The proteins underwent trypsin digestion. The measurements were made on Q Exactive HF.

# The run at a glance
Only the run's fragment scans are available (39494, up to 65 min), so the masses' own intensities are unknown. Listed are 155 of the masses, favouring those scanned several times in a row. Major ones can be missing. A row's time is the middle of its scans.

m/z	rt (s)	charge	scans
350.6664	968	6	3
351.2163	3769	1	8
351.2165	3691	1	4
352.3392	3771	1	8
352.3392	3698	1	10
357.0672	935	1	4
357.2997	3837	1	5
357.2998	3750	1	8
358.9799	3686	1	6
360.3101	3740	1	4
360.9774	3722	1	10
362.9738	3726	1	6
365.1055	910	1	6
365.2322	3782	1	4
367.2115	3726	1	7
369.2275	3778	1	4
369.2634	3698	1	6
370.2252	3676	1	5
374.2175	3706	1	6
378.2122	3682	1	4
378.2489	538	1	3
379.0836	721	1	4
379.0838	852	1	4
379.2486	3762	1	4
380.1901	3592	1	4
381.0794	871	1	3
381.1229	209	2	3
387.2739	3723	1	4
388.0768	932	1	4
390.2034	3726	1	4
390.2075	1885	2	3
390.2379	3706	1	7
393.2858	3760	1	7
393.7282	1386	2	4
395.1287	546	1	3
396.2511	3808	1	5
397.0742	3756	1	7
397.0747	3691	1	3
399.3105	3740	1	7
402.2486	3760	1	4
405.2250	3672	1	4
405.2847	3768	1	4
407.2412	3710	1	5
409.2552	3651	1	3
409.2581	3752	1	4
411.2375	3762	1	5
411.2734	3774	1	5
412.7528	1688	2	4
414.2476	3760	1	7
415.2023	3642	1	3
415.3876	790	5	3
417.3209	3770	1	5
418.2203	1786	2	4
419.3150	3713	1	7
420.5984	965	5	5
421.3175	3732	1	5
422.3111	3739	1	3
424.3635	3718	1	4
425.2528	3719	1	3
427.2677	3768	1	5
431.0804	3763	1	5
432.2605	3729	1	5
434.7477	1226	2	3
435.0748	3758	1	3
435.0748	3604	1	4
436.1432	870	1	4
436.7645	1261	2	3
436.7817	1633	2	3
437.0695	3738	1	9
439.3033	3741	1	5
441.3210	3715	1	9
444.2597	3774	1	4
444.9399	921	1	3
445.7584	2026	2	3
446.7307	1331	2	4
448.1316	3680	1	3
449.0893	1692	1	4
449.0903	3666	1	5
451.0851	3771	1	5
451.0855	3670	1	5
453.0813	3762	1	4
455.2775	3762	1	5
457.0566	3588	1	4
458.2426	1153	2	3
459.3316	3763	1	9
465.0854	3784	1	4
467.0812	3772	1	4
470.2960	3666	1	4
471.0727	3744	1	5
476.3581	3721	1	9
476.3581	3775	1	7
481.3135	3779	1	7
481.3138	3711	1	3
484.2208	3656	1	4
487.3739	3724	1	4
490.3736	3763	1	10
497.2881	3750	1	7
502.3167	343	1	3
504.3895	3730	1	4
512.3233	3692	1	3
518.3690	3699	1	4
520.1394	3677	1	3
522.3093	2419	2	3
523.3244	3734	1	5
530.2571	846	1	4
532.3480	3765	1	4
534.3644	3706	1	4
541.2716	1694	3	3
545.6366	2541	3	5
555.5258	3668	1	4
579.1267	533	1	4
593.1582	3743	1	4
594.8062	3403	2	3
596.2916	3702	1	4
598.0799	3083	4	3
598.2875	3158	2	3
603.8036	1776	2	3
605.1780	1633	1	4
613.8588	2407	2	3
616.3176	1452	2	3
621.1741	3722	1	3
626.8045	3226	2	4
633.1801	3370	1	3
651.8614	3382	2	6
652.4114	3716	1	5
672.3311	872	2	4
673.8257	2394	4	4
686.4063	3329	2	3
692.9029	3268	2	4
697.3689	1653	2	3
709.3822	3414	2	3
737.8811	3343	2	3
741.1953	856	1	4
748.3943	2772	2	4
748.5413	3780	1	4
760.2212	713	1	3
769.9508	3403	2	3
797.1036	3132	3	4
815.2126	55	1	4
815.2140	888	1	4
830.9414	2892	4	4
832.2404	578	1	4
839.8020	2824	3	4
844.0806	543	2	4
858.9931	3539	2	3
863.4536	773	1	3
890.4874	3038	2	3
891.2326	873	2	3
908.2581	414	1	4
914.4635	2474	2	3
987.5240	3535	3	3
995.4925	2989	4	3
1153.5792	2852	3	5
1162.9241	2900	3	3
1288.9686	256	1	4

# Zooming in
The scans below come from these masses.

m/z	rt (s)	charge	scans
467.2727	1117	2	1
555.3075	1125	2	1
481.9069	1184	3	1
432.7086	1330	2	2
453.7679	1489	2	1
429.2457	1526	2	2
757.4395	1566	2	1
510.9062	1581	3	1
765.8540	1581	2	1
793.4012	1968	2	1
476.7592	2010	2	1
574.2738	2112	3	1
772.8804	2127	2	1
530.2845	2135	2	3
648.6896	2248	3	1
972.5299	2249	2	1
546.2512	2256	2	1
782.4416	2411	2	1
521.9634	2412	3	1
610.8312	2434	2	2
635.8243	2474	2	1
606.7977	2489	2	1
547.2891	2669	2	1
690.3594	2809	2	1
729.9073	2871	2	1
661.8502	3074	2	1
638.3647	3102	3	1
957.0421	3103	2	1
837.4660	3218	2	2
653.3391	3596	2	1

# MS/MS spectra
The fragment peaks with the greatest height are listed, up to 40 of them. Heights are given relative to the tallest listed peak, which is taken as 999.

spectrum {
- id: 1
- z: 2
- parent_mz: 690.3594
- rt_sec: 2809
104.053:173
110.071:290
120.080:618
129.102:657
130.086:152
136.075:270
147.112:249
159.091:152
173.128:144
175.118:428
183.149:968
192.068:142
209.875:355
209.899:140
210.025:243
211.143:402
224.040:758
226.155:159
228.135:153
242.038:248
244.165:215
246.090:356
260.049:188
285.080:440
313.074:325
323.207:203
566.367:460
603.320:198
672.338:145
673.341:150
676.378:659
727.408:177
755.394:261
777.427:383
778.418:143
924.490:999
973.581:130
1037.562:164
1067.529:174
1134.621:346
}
Peak assignments:
104.053 → imm(M)
120.080 → imm(F)
136.075 → imm(Y)
175.118 → y1
246.090 → b2
676.378 → y5
777.427 → y6
924.490 → y7
1037.562 → y8
1134.621 → y9
Best hit: MNPLFTPYLQR (prob. 0.50); or MNPIFTPYLQR (prob. 0.50)

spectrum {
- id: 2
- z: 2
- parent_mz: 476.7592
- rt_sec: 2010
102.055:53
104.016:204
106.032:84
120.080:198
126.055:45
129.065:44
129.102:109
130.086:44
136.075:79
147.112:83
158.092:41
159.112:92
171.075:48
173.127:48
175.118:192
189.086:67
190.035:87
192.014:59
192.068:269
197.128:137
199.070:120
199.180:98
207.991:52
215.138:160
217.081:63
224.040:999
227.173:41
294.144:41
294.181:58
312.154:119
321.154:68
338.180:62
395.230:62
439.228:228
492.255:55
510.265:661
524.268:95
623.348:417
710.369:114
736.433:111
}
Peak assignments:
102.055 → a1
136.075 → imm(Y)
158.092 → y1-NH3
175.118 → y1
189.086 → a2
199.070 → b2-H2O
199.180 → int(LL-CO)
217.081 → b2
227.173 → int(LL)
312.154 → b3-H2O
321.154 → y2-NH3
338.180 → y2
439.228 → y3
492.255 → y4-H2O
510.265 → y4
623.348 → y5
736.433 → y6
Best hit: ESLLATYR (prob. 0.99)

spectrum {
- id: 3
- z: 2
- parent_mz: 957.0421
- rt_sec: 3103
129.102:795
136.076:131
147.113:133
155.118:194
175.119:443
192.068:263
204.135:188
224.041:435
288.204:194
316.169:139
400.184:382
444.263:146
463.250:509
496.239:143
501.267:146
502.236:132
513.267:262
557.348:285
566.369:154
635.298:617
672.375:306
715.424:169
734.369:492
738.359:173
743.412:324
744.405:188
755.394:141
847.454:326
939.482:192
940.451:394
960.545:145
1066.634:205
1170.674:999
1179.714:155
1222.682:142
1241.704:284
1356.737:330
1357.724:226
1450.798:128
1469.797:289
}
Peak assignments:
129.102 → y1-H2O
147.113 → y1
204.135 → y2
316.169 → int(LAM)
444.263 → b4
463.250 → y5
557.348 → b5
635.298 → y7
672.375 → b6
734.369 → y8
743.412 → b7
847.454 → y9
960.545 → y10
1066.634 → b10
1170.674 → y12
1179.714 → b11
1241.704 → y13
1356.737 → y14
Best hit: KLAMLDAPLLIVGDTGTGK (prob. 0.50); or KLAMLDAPLLLVGDTGTGK (prob. 0.50)

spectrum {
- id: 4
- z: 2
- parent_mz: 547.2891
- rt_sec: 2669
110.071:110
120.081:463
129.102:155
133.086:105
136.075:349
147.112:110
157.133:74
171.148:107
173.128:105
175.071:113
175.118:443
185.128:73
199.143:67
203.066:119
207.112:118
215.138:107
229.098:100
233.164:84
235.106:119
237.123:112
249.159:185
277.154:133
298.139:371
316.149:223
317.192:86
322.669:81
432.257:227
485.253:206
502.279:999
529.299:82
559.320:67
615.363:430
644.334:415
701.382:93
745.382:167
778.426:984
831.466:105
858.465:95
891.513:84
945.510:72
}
Peak assignments:
136.075 → imm(Y)
175.071 → a2
175.118 → y1
203.066 → b2
229.098 → int(PM)
249.159 → int(IY-CO)
277.154 → int(IY)
298.139 → b3-H2O
316.149 → b3
485.253 → y4-NH3
502.279 → y4
615.363 → y5
778.426 → y6
891.513 → y7
Best hit: DSIYIPMVR (prob. 0.99)

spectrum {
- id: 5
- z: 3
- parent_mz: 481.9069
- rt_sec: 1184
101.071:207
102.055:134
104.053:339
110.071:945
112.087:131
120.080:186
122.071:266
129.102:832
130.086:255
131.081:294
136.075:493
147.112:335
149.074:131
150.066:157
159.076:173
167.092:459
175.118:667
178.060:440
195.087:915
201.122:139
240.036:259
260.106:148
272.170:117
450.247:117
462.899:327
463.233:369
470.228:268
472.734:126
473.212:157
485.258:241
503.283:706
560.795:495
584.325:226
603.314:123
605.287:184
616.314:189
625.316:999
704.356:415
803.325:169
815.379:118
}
Peak assignments:
101.071 → imm(Q)
102.055 → imm(E)
110.071 → imm(H)
112.087 → imm(R-NH3)
136.075 → imm(Y)
167.092 → a2
175.118 → y1
195.087 → b2
462.899 → y11^3
463.233 → y11^3 isotope
485.258 → y4-NH3
503.283 → y8^2
560.795 → y9^2
584.325 → y5-NH3
616.314 → y10-H2O^2
625.316 → y10^2
Best hit: GHEDYQLVGNRR (prob. 0.90)

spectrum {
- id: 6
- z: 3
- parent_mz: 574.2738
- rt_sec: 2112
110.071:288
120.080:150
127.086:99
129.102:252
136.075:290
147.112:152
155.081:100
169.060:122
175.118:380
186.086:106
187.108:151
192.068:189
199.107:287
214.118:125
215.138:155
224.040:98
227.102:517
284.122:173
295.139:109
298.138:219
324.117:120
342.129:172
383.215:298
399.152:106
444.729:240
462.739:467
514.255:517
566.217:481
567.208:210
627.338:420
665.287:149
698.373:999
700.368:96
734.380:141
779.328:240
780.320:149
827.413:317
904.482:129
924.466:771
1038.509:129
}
Peak assignments:
110.071 → imm(H)
127.086 → int(GP-CO)
155.081 → int(GP)
169.060 → b2-NH3
175.118 → y1
186.086 → b2
199.107 → int(PE-CO)
214.118 → int(VN)
227.102 → int(PE)
284.122 → int(GPE)
298.138 → int(PEA)
324.117 → int(PED-H2O)
342.129 → int(PED)
383.215 → y3
399.152 → int(GPED)
462.739 → y8^2
514.255 → y4
566.217 → b6-H2O
567.208 → b6-NH3
627.338 → y5
665.287 → b7-H2O
698.373 → y6
779.328 → b8-H2O
780.320 → b8-NH3
827.413 → y7
924.466 → y8
1038.509 → y9
Best hit: QGGPEDVNPEAIMHAR (prob. 0.99)

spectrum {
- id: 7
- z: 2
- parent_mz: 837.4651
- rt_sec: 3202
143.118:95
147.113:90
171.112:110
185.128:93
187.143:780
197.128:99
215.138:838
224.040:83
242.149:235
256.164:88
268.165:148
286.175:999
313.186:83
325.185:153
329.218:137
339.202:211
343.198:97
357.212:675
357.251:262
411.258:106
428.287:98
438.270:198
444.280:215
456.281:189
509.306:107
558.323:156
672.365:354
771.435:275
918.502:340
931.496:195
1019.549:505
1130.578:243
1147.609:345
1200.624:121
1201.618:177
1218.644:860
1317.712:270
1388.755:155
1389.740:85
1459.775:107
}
Peak assignments:
143.118 → int(AV-CO)
147.113 → y1
171.112 → int(AV)
185.128 → int(LA)
187.143 → a2
197.128 → b2-H2O
215.138 → b2
242.149 → int(AAV)
256.164 → int(LAA)
268.165 → b3-H2O
286.175 → b3
313.186 → int(AAVA)
329.218 → a4
339.202 → b4-H2O
357.212 → b4
357.251 → y3
428.287 → a5
438.270 → b5-H2O
444.280 → y4
456.281 → b5
509.306 → b6-H2O
558.323 → y5
672.365 → y6
771.435 → y7
918.502 → y8
1019.549 → y9
1130.578 → y10-NH3
1147.609 → y10
1200.624 → y11-H2O
1201.618 → y11-NH3
1218.644 → y11
1317.712 → y12
1388.755 → y13
1459.775 → y14
Best hit: TLAAVAQTFVNNSPLK (prob. 0.99)

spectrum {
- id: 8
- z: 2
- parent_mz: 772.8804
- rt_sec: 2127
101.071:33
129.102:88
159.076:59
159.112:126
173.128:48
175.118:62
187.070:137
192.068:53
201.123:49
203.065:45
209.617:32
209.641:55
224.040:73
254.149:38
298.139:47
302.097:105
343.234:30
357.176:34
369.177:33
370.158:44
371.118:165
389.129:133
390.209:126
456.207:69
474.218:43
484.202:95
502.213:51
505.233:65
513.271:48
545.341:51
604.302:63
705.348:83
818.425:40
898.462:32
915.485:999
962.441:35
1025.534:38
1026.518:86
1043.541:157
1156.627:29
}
Peak assignments:
101.071 → imm(Q)
159.076 → a2
173.128 → int(SL-CO)
175.118 → y1
187.070 → b2
201.123 → int(SL)
203.065 → int(DS)
302.097 → b3
371.118 → b4-H2O
389.129 → b4
390.209 → y3
474.218 → a5
484.202 → b5-H2O
502.213 → b5
505.233 → y4
513.271 → y9-H2O^2
604.302 → y5
705.348 → y6
898.462 → y8-NH3
915.485 → y8
1025.534 → y9-H2O
1026.518 → y9-NH3
1043.541 → y9
1156.627 → y10
Best hit: DADSLQPLTVDSQR (prob. 0.99)

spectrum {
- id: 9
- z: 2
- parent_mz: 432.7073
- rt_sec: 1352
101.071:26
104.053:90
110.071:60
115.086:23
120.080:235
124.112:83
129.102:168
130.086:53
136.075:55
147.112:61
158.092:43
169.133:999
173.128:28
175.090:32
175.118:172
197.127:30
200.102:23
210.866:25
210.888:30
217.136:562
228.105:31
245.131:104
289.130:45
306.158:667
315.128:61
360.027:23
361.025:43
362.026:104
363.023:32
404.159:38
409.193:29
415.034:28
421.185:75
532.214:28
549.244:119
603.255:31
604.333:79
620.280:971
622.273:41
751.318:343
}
Peak assignments:
101.071 → imm(Q)
104.053 → imm(M)
158.092 → y1-NH3
175.118 → y1
200.102 → int(AQ)
217.136 → a2
245.131 → b2
289.130 → y2-NH3
306.158 → y2
315.128 → int(AQD)
404.159 → y3-NH3
421.185 → y3
532.214 → y4-NH3
549.244 → y4
603.255 → y5-NH3
620.280 → y5
751.318 → y6
Best hit: LMAQDMR (prob. 0.99)

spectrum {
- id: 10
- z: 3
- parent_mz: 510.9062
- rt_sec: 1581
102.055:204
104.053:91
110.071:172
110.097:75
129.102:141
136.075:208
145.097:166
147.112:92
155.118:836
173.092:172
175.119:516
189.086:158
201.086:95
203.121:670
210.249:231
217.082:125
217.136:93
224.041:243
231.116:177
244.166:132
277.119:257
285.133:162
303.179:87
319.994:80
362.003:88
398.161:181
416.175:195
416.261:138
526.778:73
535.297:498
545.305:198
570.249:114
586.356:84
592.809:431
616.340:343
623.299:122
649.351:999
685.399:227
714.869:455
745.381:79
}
Peak assignments:
102.055 → imm(E)
104.053 → imm(M)
110.071 → imm(H)
175.119 → y1
285.133 → b2
303.179 → y2
398.161 → b3-H2O
416.175 → b3
416.261 → y3
545.305 → y4
570.249 → b5
616.340 → y5
745.381 → y6
Best hit: HFMPGESEAEIQR (prob. 0.99)

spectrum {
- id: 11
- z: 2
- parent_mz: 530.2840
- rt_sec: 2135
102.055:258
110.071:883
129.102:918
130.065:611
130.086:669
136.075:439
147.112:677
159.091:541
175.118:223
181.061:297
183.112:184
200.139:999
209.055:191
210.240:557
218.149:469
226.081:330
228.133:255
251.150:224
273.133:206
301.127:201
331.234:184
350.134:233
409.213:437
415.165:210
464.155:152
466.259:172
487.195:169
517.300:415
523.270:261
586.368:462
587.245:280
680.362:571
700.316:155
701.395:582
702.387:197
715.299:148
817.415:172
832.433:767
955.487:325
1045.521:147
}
Peak assignments:
175.118 → y1
200.139 → a2
228.133 → b2
586.368 → y5
701.395 → y6
832.433 → y7
Best hit: NLMDQAVIR (prob. 0.98)
Further peaks fit a co-eluting peptide: ENNWDLHYGEIAK (3+, m/z 530.25): y1 147.112, y2 218.149, y3 331.234, y5 517.300, y6 680.362, y7 817.415

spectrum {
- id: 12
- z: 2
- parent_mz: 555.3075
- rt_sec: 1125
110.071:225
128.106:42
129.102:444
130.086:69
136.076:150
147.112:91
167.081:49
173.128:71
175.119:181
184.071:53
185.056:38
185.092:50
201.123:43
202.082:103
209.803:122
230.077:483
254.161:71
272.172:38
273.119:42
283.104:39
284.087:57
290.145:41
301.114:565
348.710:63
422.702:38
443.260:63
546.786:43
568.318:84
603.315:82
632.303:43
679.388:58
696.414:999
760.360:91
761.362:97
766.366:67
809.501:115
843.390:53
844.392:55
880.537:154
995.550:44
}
Peak assignments:
129.102 → y1-H2O
130.086 → y1-NH3
147.112 → y1
201.123 → y2-NH3
202.082 → a2
230.077 → b2
254.161 → int(PR)
273.119 → a3
283.104 → b3-H2O
284.087 → b3-NH3
301.114 → b3
348.710 → y6^2
443.260 → y4
679.388 → y6-NH3
696.414 → y6
809.501 → y7
880.537 → y8
Best hit: NDAIPRPQAK (prob. 0.99)

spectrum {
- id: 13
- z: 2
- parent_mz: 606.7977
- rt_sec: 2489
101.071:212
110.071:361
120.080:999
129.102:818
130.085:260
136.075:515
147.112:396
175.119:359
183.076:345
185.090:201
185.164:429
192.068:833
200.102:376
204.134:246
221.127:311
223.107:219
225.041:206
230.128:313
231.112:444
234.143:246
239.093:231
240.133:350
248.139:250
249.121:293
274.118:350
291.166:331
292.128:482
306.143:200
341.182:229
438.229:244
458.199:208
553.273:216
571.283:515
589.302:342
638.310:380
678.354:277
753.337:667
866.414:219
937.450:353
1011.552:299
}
Peak assignments:
101.071 → a1
120.080 → imm(F)
129.102 → y1-H2O
130.085 → y1-NH3
147.112 → y1
204.134 → y2
248.139 → a2
274.118 → int(FSG-H2O)
291.166 → y3
292.128 → int(FSG)
438.229 → y4
638.310 → y6
753.337 → y7
866.414 → y8
937.450 → y9
Best hit: QFALDAEFSGK (prob. 0.99)

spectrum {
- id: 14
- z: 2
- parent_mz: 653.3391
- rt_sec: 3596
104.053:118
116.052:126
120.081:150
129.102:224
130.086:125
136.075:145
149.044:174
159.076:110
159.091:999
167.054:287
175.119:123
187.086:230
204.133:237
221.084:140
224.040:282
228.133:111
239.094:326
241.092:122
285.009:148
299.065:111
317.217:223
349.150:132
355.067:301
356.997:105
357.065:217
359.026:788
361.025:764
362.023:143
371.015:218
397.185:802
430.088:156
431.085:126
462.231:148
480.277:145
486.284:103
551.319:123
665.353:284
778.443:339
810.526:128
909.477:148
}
Peak assignments:
104.053 → imm(M)
129.102 → y1-H2O
130.086 → y1-NH3
136.075 → imm(Y)
159.091 → imm(W)
204.133 → y2
317.217 → y3
349.150 → int(NAY)
397.185 → b3
462.231 → int(LNAY)
480.277 → y4
551.319 → y5
665.353 → y6
778.443 → y7
909.477 → y8
Best hit: [-17.0265]-QVWMLNAYLGK (prob. 0.99)

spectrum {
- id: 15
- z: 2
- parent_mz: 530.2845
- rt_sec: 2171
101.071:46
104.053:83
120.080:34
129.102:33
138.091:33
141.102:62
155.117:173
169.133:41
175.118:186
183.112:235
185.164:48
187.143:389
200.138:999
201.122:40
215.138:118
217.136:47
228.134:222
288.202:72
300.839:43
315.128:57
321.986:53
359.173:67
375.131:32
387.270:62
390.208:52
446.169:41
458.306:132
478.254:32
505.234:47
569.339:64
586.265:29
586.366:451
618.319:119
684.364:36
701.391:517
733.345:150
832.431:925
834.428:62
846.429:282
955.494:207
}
The same precursor as scan 11. The peaks in common include scan 11's b2, y1, y5, y6 and y7.
Peak assignments:
101.071 → imm(Q)
104.053 → imm(M)
175.118 → y1
200.138 → a2
228.134 → b2
288.202 → y2
315.128 → int(DQA)
359.173 → b3
375.131 → int(MDQ)
387.270 → y3
446.169 → int(MDQA)
458.306 → y4
569.339 → y5-NH3
586.366 → y5
684.364 → y6-NH3
701.391 → y6
832.431 → y7
Best hit: NLMDQAVIR (prob. 0.99)

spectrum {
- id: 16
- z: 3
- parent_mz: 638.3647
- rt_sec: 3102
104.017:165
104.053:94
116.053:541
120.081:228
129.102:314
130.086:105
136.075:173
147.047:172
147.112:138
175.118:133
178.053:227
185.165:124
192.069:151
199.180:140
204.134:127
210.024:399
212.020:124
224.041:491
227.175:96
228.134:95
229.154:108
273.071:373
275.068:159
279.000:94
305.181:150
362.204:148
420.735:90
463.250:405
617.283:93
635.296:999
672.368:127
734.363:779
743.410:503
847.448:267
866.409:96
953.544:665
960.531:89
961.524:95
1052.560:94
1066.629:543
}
Peak assignments:
104.053 → imm(M)
129.102 → y1-H2O
130.086 → y1-NH3
147.112 → y1
199.180 → int(LL-CO)
204.134 → y2
227.175 → int(LL)
305.181 → y3
362.204 → y4
420.735 → b8^2
463.250 → y5
617.283 → y7-H2O
635.296 → y7
672.368 → b6
734.363 → y8
743.410 → b7
847.448 → y9
953.544 → b9
960.531 → y10
1066.629 → b10
Best hit: KLAMLDAPLLIVGDTGTGK (prob. 0.50); or KLAMLDAPLLLVGDTGTGK (prob. 0.50)

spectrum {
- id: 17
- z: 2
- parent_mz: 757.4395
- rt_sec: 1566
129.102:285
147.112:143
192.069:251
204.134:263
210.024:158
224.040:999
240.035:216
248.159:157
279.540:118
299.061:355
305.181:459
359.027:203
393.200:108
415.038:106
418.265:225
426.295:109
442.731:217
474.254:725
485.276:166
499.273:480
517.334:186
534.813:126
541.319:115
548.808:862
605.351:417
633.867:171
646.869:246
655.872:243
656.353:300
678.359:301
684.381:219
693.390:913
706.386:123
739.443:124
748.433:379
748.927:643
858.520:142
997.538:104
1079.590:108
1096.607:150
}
Peak assignments:
129.102 → y1-H2O
147.112 → y1
204.134 → y2
305.181 → y3
393.200 → b6^2
418.265 → y4
426.295 → b3
442.731 → b7^2
499.273 → b8^2
517.334 → y5
541.319 → b4
548.808 → b9^2
605.351 → b10^2
646.869 → b11-H2O^2
655.872 → b11^2
684.381 → b12^2
748.433 → p-H2O^2
748.927 → p-NH3^2
858.520 → y8
997.538 → b8
1079.590 → b9-NH3
1096.607 → b9
Best hit: IRRDDEVIVLTGK (prob. 0.50); or IRRDDEVIVITGK (prob. 0.50)

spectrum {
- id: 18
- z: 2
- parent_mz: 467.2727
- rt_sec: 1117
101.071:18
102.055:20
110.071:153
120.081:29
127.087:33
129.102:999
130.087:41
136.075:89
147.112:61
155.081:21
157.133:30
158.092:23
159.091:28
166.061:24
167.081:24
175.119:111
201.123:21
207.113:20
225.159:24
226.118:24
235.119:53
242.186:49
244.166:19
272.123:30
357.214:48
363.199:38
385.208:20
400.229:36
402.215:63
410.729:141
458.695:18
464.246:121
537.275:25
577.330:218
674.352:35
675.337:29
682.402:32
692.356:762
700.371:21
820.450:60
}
Peak assignments:
158.092 → y1-NH3
175.119 → y1
225.159 → b2-NH3
242.186 → b2
357.214 → b3
363.199 → y3
402.215 → y7-NH3^2
410.729 → y7^2
464.246 → y4
577.330 → y5
674.352 → y6-H2O
675.337 → y6-NH3
692.356 → y6
820.450 → y7
Best hit: LKDLTSTR (prob. 0.99)

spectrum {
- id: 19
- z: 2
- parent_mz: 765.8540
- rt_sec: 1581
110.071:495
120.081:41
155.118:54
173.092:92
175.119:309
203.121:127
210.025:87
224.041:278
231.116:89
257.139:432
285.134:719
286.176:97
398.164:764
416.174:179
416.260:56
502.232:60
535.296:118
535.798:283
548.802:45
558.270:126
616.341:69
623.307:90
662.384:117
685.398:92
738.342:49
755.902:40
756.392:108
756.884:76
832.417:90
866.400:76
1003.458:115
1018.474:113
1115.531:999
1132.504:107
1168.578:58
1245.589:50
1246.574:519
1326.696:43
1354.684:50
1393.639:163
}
Same neutral mass as scan 10, in a different charge state and at about the same time. Shared peaks include scan 10's b2, b3, y1, y3 and y5.
Peak assignments:
110.071 → imm(H)
120.081 → imm(F)
175.119 → y1
257.139 → a2
285.134 → b2
398.164 → b3-H2O
416.174 → b3
416.260 → y3
558.270 → y10^2
616.341 → y5
832.417 → y7
1018.474 → y9
1115.531 → y10
1246.574 → y11
1393.639 → y12
Best hit: HFMPGESEAEIQR (prob. 0.99)

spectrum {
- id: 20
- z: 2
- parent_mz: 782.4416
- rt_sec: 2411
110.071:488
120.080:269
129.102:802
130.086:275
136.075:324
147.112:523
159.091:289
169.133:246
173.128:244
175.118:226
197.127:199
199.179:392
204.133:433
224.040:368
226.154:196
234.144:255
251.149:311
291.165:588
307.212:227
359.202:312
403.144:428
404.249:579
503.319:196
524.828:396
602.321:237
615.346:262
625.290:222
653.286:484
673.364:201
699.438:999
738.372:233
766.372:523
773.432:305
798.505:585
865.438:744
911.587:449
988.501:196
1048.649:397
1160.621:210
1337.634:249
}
Peak assignments:
110.071 → imm(H)
129.102 → y1-H2O
130.086 → y1-NH3
147.112 → y1
169.133 → int(VP-CO)
197.127 → int(VP)
234.144 → y2
251.149 → int(IH)
291.165 → y3
403.144 → b4
404.249 → y4
503.319 → y5
524.828 → y10^2
625.290 → a6
653.286 → b6
699.438 → y7
738.372 → a7
766.372 → b7
773.432 → p-H2O^2
798.505 → y8
865.438 → b8
911.587 → y9
1048.649 → y10
1160.621 → b11
Best hit: GTEDIHLVPVVIGSK (prob. 0.99)

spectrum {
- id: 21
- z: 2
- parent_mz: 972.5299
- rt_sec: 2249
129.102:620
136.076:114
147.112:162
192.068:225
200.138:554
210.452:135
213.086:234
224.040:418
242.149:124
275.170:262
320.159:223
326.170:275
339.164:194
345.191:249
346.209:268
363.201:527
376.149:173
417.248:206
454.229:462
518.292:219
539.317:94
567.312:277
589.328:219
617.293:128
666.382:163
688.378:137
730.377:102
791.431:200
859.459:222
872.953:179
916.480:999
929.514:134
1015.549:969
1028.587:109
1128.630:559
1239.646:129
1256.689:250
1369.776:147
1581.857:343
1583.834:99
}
Peak assignments:
129.102 → y1-H2O
136.076 → imm(Y)
147.112 → y1
200.138 → b2
213.086 → int(PD)
242.149 → int(LQ)
275.170 → y3
326.170 → int(PDL)
345.191 → b3-H2O
346.209 → y4
363.201 → b3
376.149 → int(YPD)
417.248 → y5
454.229 → int(PDLQ)
518.292 → y6
567.312 → int(PDLQI)
589.328 → y7
666.382 → int(PDLQIV)
791.431 → y17^2
859.459 → y10
872.953 → y18^2
916.480 → y11
929.514 → b8
1015.549 → y12
1128.630 → y13
1239.646 → b12-NH3
1256.689 → y14
1369.776 → y15
1581.857 → y17
Best hit: AKYPDLQIVGGNVATAAGAK (prob. 0.99)

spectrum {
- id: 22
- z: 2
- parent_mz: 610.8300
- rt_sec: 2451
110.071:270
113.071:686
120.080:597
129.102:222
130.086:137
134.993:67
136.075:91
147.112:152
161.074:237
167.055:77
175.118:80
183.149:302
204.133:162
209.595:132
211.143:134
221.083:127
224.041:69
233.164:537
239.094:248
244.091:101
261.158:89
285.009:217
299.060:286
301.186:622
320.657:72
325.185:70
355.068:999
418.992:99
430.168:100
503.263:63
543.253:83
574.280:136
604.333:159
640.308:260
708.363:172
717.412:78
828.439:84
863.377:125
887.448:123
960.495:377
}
Peak assignments:
120.080 → imm(F)
129.102 → y1-H2O
130.086 → y1-NH3
147.112 → y1
233.164 → a2
261.158 → b2
604.333 → y5
717.412 → y6
828.439 → y7-NH3
960.495 → y8
Best hit: FIDQLTDQLK (prob. 0.90)

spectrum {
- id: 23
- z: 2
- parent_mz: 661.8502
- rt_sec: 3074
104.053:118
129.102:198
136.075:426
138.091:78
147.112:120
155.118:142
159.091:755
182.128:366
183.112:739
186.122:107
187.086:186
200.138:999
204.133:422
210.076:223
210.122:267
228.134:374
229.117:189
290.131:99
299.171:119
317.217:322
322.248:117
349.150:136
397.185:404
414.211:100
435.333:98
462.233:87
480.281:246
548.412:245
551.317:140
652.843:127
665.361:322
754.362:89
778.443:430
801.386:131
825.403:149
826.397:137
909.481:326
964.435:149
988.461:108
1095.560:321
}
Relative to scan 14, this peptide measures about 17.02 Da heavier. The peaks in common include that scan's y2, y3, y4, y5, y6, y7 and y8. Moved by the same mass: that scan's b3 to 414.211.
Peak assignments:
104.053 → imm(M)
129.102 → y1-H2O
136.075 → imm(Y)
147.112 → y1
159.091 → imm(W)
186.122 → y2-H2O
200.138 → a2
204.133 → y2
210.122 → b2-H2O
228.134 → b2
299.171 → int(LNA)
317.217 → y3
349.150 → int(NAY)
397.185 → b3-NH3
414.211 → b3
462.233 → int(LNAY)
480.281 → y4
551.317 → y5
652.843 → p-H2O^2
665.361 → y6
754.362 → b6-H2O
778.443 → y7
825.403 → b7-H2O
826.397 → b7-NH3
909.481 → y8
988.461 → b8-H2O
1095.560 → y9
Best hit: QVWMLNAYLGK (prob. 0.99)

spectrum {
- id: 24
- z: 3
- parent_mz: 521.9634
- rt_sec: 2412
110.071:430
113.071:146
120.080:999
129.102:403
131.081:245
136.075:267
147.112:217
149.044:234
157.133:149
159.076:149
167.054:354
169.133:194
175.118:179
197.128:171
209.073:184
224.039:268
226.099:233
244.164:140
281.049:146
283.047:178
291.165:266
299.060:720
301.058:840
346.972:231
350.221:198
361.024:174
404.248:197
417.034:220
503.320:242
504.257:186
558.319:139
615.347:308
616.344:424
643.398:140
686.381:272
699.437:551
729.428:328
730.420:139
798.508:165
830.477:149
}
The same neutral mass as scan 20, at another charge and at about the same time. Shared peaks include that scan's y1, y3, y4, y5, y7 and y8.
Peak assignments:
110.071 → imm(H)
129.102 → y1-H2O
131.081 → a2
147.112 → y1
159.076 → b2
291.165 → y3
350.221 → y7^2
404.248 → y4
503.320 → y5
699.437 → y7
798.508 → y8
Best hit: GTEDIHLVPVVIGSK (prob. 0.99)

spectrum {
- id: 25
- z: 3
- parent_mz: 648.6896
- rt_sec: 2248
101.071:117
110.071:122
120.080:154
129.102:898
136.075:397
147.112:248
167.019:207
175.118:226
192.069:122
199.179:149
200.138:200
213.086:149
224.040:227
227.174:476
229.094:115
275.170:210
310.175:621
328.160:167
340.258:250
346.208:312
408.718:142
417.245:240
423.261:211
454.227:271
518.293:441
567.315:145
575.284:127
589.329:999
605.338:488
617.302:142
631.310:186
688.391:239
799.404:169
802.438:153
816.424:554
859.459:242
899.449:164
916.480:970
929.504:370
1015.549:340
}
The same neutral mass as scan 21, at another charge and at about the same time. The peaks in common include that scan's y3, y4, y5, y6, y7, y10, y11 and y12.
Peak assignments:
101.071 → imm(Q)
129.102 → y1-H2O
136.075 → imm(Y)
147.112 → y1
200.138 → b2
213.086 → int(PD)
229.094 → int(GGN)
275.170 → y3
328.160 → int(VGGN)
346.208 → y4
408.718 → b7^2
417.245 → y5
454.227 → int(PDLQ)
518.293 → y6
567.315 → int(PDLQI)
575.284 → b5
589.329 → y7
688.391 → y8
799.404 → b7-NH3
802.438 → y9
816.424 → b7
859.459 → y10
899.449 → y11-NH3
916.480 → y11
929.504 → b8
1015.549 → y12
Best hit: AKYPDLQIVGGNVATAAGAK (prob. 0.99)

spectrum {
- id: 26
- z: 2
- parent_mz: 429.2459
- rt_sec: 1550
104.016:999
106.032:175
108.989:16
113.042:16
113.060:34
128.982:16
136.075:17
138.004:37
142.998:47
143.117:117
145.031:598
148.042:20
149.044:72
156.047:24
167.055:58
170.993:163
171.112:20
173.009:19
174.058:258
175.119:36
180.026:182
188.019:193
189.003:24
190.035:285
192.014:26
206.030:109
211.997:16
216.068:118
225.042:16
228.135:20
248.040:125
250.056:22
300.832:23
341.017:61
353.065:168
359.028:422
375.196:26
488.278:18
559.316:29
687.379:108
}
Peak assignments:
143.117 → a2
171.112 → b2
175.119 → y1
228.135 → b3
375.196 → y3
488.278 → y4
559.316 → y5
687.379 → y7
Best hit: GIGAAIAER (prob. 0.90)

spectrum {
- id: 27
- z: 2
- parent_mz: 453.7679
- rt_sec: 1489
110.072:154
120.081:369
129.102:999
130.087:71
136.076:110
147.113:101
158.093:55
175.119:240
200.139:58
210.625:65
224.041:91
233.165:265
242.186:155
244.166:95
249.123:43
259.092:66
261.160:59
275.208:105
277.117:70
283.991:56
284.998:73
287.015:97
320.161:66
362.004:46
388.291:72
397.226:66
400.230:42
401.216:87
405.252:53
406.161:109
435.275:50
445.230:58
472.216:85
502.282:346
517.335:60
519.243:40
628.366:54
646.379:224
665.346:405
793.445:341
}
Peak assignments:
120.081 → imm(F)
129.102 → y1-H2O
130.087 → y1-NH3
147.113 → y1
233.165 → a2
261.160 → b2
275.208 → y2
388.291 → y3
397.226 → y6^2
406.161 → int(FEE)
517.335 → y4
519.243 → b4
628.366 → y5-H2O
646.379 → y5
793.445 → y6
Best hit: IFEELKK (prob. 0.65); or IFEEIKK (prob. 0.30)

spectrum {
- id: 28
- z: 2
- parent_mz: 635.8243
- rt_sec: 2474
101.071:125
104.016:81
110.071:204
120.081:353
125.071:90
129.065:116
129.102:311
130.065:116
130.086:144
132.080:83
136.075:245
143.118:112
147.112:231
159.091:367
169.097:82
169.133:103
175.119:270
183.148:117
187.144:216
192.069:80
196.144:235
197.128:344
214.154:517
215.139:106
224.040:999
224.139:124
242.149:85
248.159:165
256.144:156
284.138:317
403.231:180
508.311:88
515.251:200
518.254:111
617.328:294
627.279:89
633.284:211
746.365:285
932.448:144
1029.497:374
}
Peak assignments:
101.071 → a1
129.102 → y1-H2O
130.086 → y1-NH3
147.112 → y1
159.091 → imm(W)
214.154 → a2
224.139 → b2-H2O
242.149 → b2
403.231 → y4
515.251 → y9^2
518.254 → y5
627.279 → int(PWIDD)
633.284 → y6
746.365 → y7
932.448 → y8
1029.497 → y9
Best hit: QLPWIDDGAQK (prob. 0.99)

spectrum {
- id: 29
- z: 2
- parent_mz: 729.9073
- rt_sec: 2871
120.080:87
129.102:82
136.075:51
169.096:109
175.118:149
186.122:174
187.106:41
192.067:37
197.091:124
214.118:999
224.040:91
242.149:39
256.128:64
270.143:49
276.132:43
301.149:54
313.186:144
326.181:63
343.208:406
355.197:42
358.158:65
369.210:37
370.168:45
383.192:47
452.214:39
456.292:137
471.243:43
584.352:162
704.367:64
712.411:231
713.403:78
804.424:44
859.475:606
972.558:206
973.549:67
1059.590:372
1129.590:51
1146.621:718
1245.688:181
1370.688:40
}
Peak assignments:
120.080 → imm(F)
169.096 → int(PA)
175.118 → y1
186.122 → a2
187.106 → int(VS)
197.091 → b2-NH3
214.118 → b2
242.149 → int(QL)
276.132 → int(FQ)
301.149 → int(NVS)
313.186 → b3
326.181 → y3-NH3
343.208 → y3
383.192 → b4-NH3
456.292 → y4
584.352 → y5
712.411 → y6
859.475 → y7
972.558 → y8
1059.590 → y9
1129.590 → y10-NH3
1146.621 → y10
1245.688 → y11
Best hit: VNVSSIFQQLPAR (prob. 0.99)

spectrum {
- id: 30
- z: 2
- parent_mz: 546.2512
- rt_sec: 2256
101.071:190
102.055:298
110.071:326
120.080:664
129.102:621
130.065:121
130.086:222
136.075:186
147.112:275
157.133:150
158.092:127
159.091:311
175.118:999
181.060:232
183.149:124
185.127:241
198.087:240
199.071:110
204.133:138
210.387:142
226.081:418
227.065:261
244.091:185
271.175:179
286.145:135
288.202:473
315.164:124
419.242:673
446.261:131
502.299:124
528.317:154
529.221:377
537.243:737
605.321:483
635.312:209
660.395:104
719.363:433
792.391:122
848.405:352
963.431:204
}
Peak assignments:
101.071 → a1
102.055 → imm(E)
158.092 → y1-NH3
159.091 → imm(W)
175.118 → y1
226.081 → b2-H2O
227.065 → b2-NH3
244.091 → b2
271.175 → y2-NH3
288.202 → y2
419.242 → y3
537.243 → p-H2O^2
605.321 → y4
719.363 → y5
848.405 → y6
963.431 → y7
Best hit: QDENWMLR (prob. 0.99)

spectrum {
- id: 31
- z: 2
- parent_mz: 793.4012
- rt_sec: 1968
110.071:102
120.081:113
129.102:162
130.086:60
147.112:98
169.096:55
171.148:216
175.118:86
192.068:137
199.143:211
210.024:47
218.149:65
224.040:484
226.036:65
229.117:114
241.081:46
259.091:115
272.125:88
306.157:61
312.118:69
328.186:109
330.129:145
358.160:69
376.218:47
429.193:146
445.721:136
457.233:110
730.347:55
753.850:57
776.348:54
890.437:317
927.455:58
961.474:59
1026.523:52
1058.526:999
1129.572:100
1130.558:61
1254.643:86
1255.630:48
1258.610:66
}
Peak assignments:
169.096 → int(AP)
171.148 → a2
175.118 → y1
199.143 → b2
229.117 → int(VE)
241.081 → int(EE-H2O)
259.091 → int(EE)
306.157 → y2
312.118 → int(EEA-H2O)
328.186 → b3
330.129 → int(EEA)
358.160 → int(VEE)
429.193 → int(VEEA)
445.721 → y8^2
457.233 → b4
776.348 → y7-NH3
890.437 → y8
961.474 → y9
1058.526 → y10
1129.572 → y11
1258.610 → y12
Best hit: VVEEAPAPGITSEMR (prob. 0.99)

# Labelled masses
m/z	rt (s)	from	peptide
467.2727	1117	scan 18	LKDLTSTR
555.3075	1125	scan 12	NDAIPRPQAK
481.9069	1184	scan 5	GHEDYQLVGNRR
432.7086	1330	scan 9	LMAQDMR
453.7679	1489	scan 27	IFEELKK (I or L uncertain)
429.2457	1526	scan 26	GIGAAIAER
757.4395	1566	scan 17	IRRDDEVIVLTGK (I or L uncertain)
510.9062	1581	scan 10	HFMPGESEAEIQR
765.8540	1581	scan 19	HFMPGESEAEIQR
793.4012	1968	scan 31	VVEEAPAPGITSEMR
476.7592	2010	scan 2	ESLLATYR
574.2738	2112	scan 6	QGGPEDVNPEAIMHAR
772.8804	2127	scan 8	DADSLQPLTVDSQR
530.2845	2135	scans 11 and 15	NLMDQAVIR
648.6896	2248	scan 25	AKYPDLQIVGGNVATAAGAK
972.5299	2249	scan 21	AKYPDLQIVGGNVATAAGAK
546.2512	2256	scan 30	QDENWMLR
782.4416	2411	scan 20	GTEDIHLVPVVIGSK
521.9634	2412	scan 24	GTEDIHLVPVVIGSK
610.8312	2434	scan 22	FIDQLTDQLK
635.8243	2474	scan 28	QLPWIDDGAQK
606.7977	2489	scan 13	QFALDAEFSGK
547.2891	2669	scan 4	DSIYIPMVR
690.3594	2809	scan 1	MNPLFTPYLQR (I or L uncertain)
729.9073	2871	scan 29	VNVSSIFQQLPAR
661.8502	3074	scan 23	QVWMLNAYLGK
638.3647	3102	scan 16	KLAMLDAPLLIVGDTGTGK (I or L uncertain)
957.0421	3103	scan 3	KLAMLDAPLLIVGDTGTGK (I or L uncertain)
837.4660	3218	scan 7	TLAAVAQTFVNNSPLK
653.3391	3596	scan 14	[-17.0265]-QVWMLNAYLGK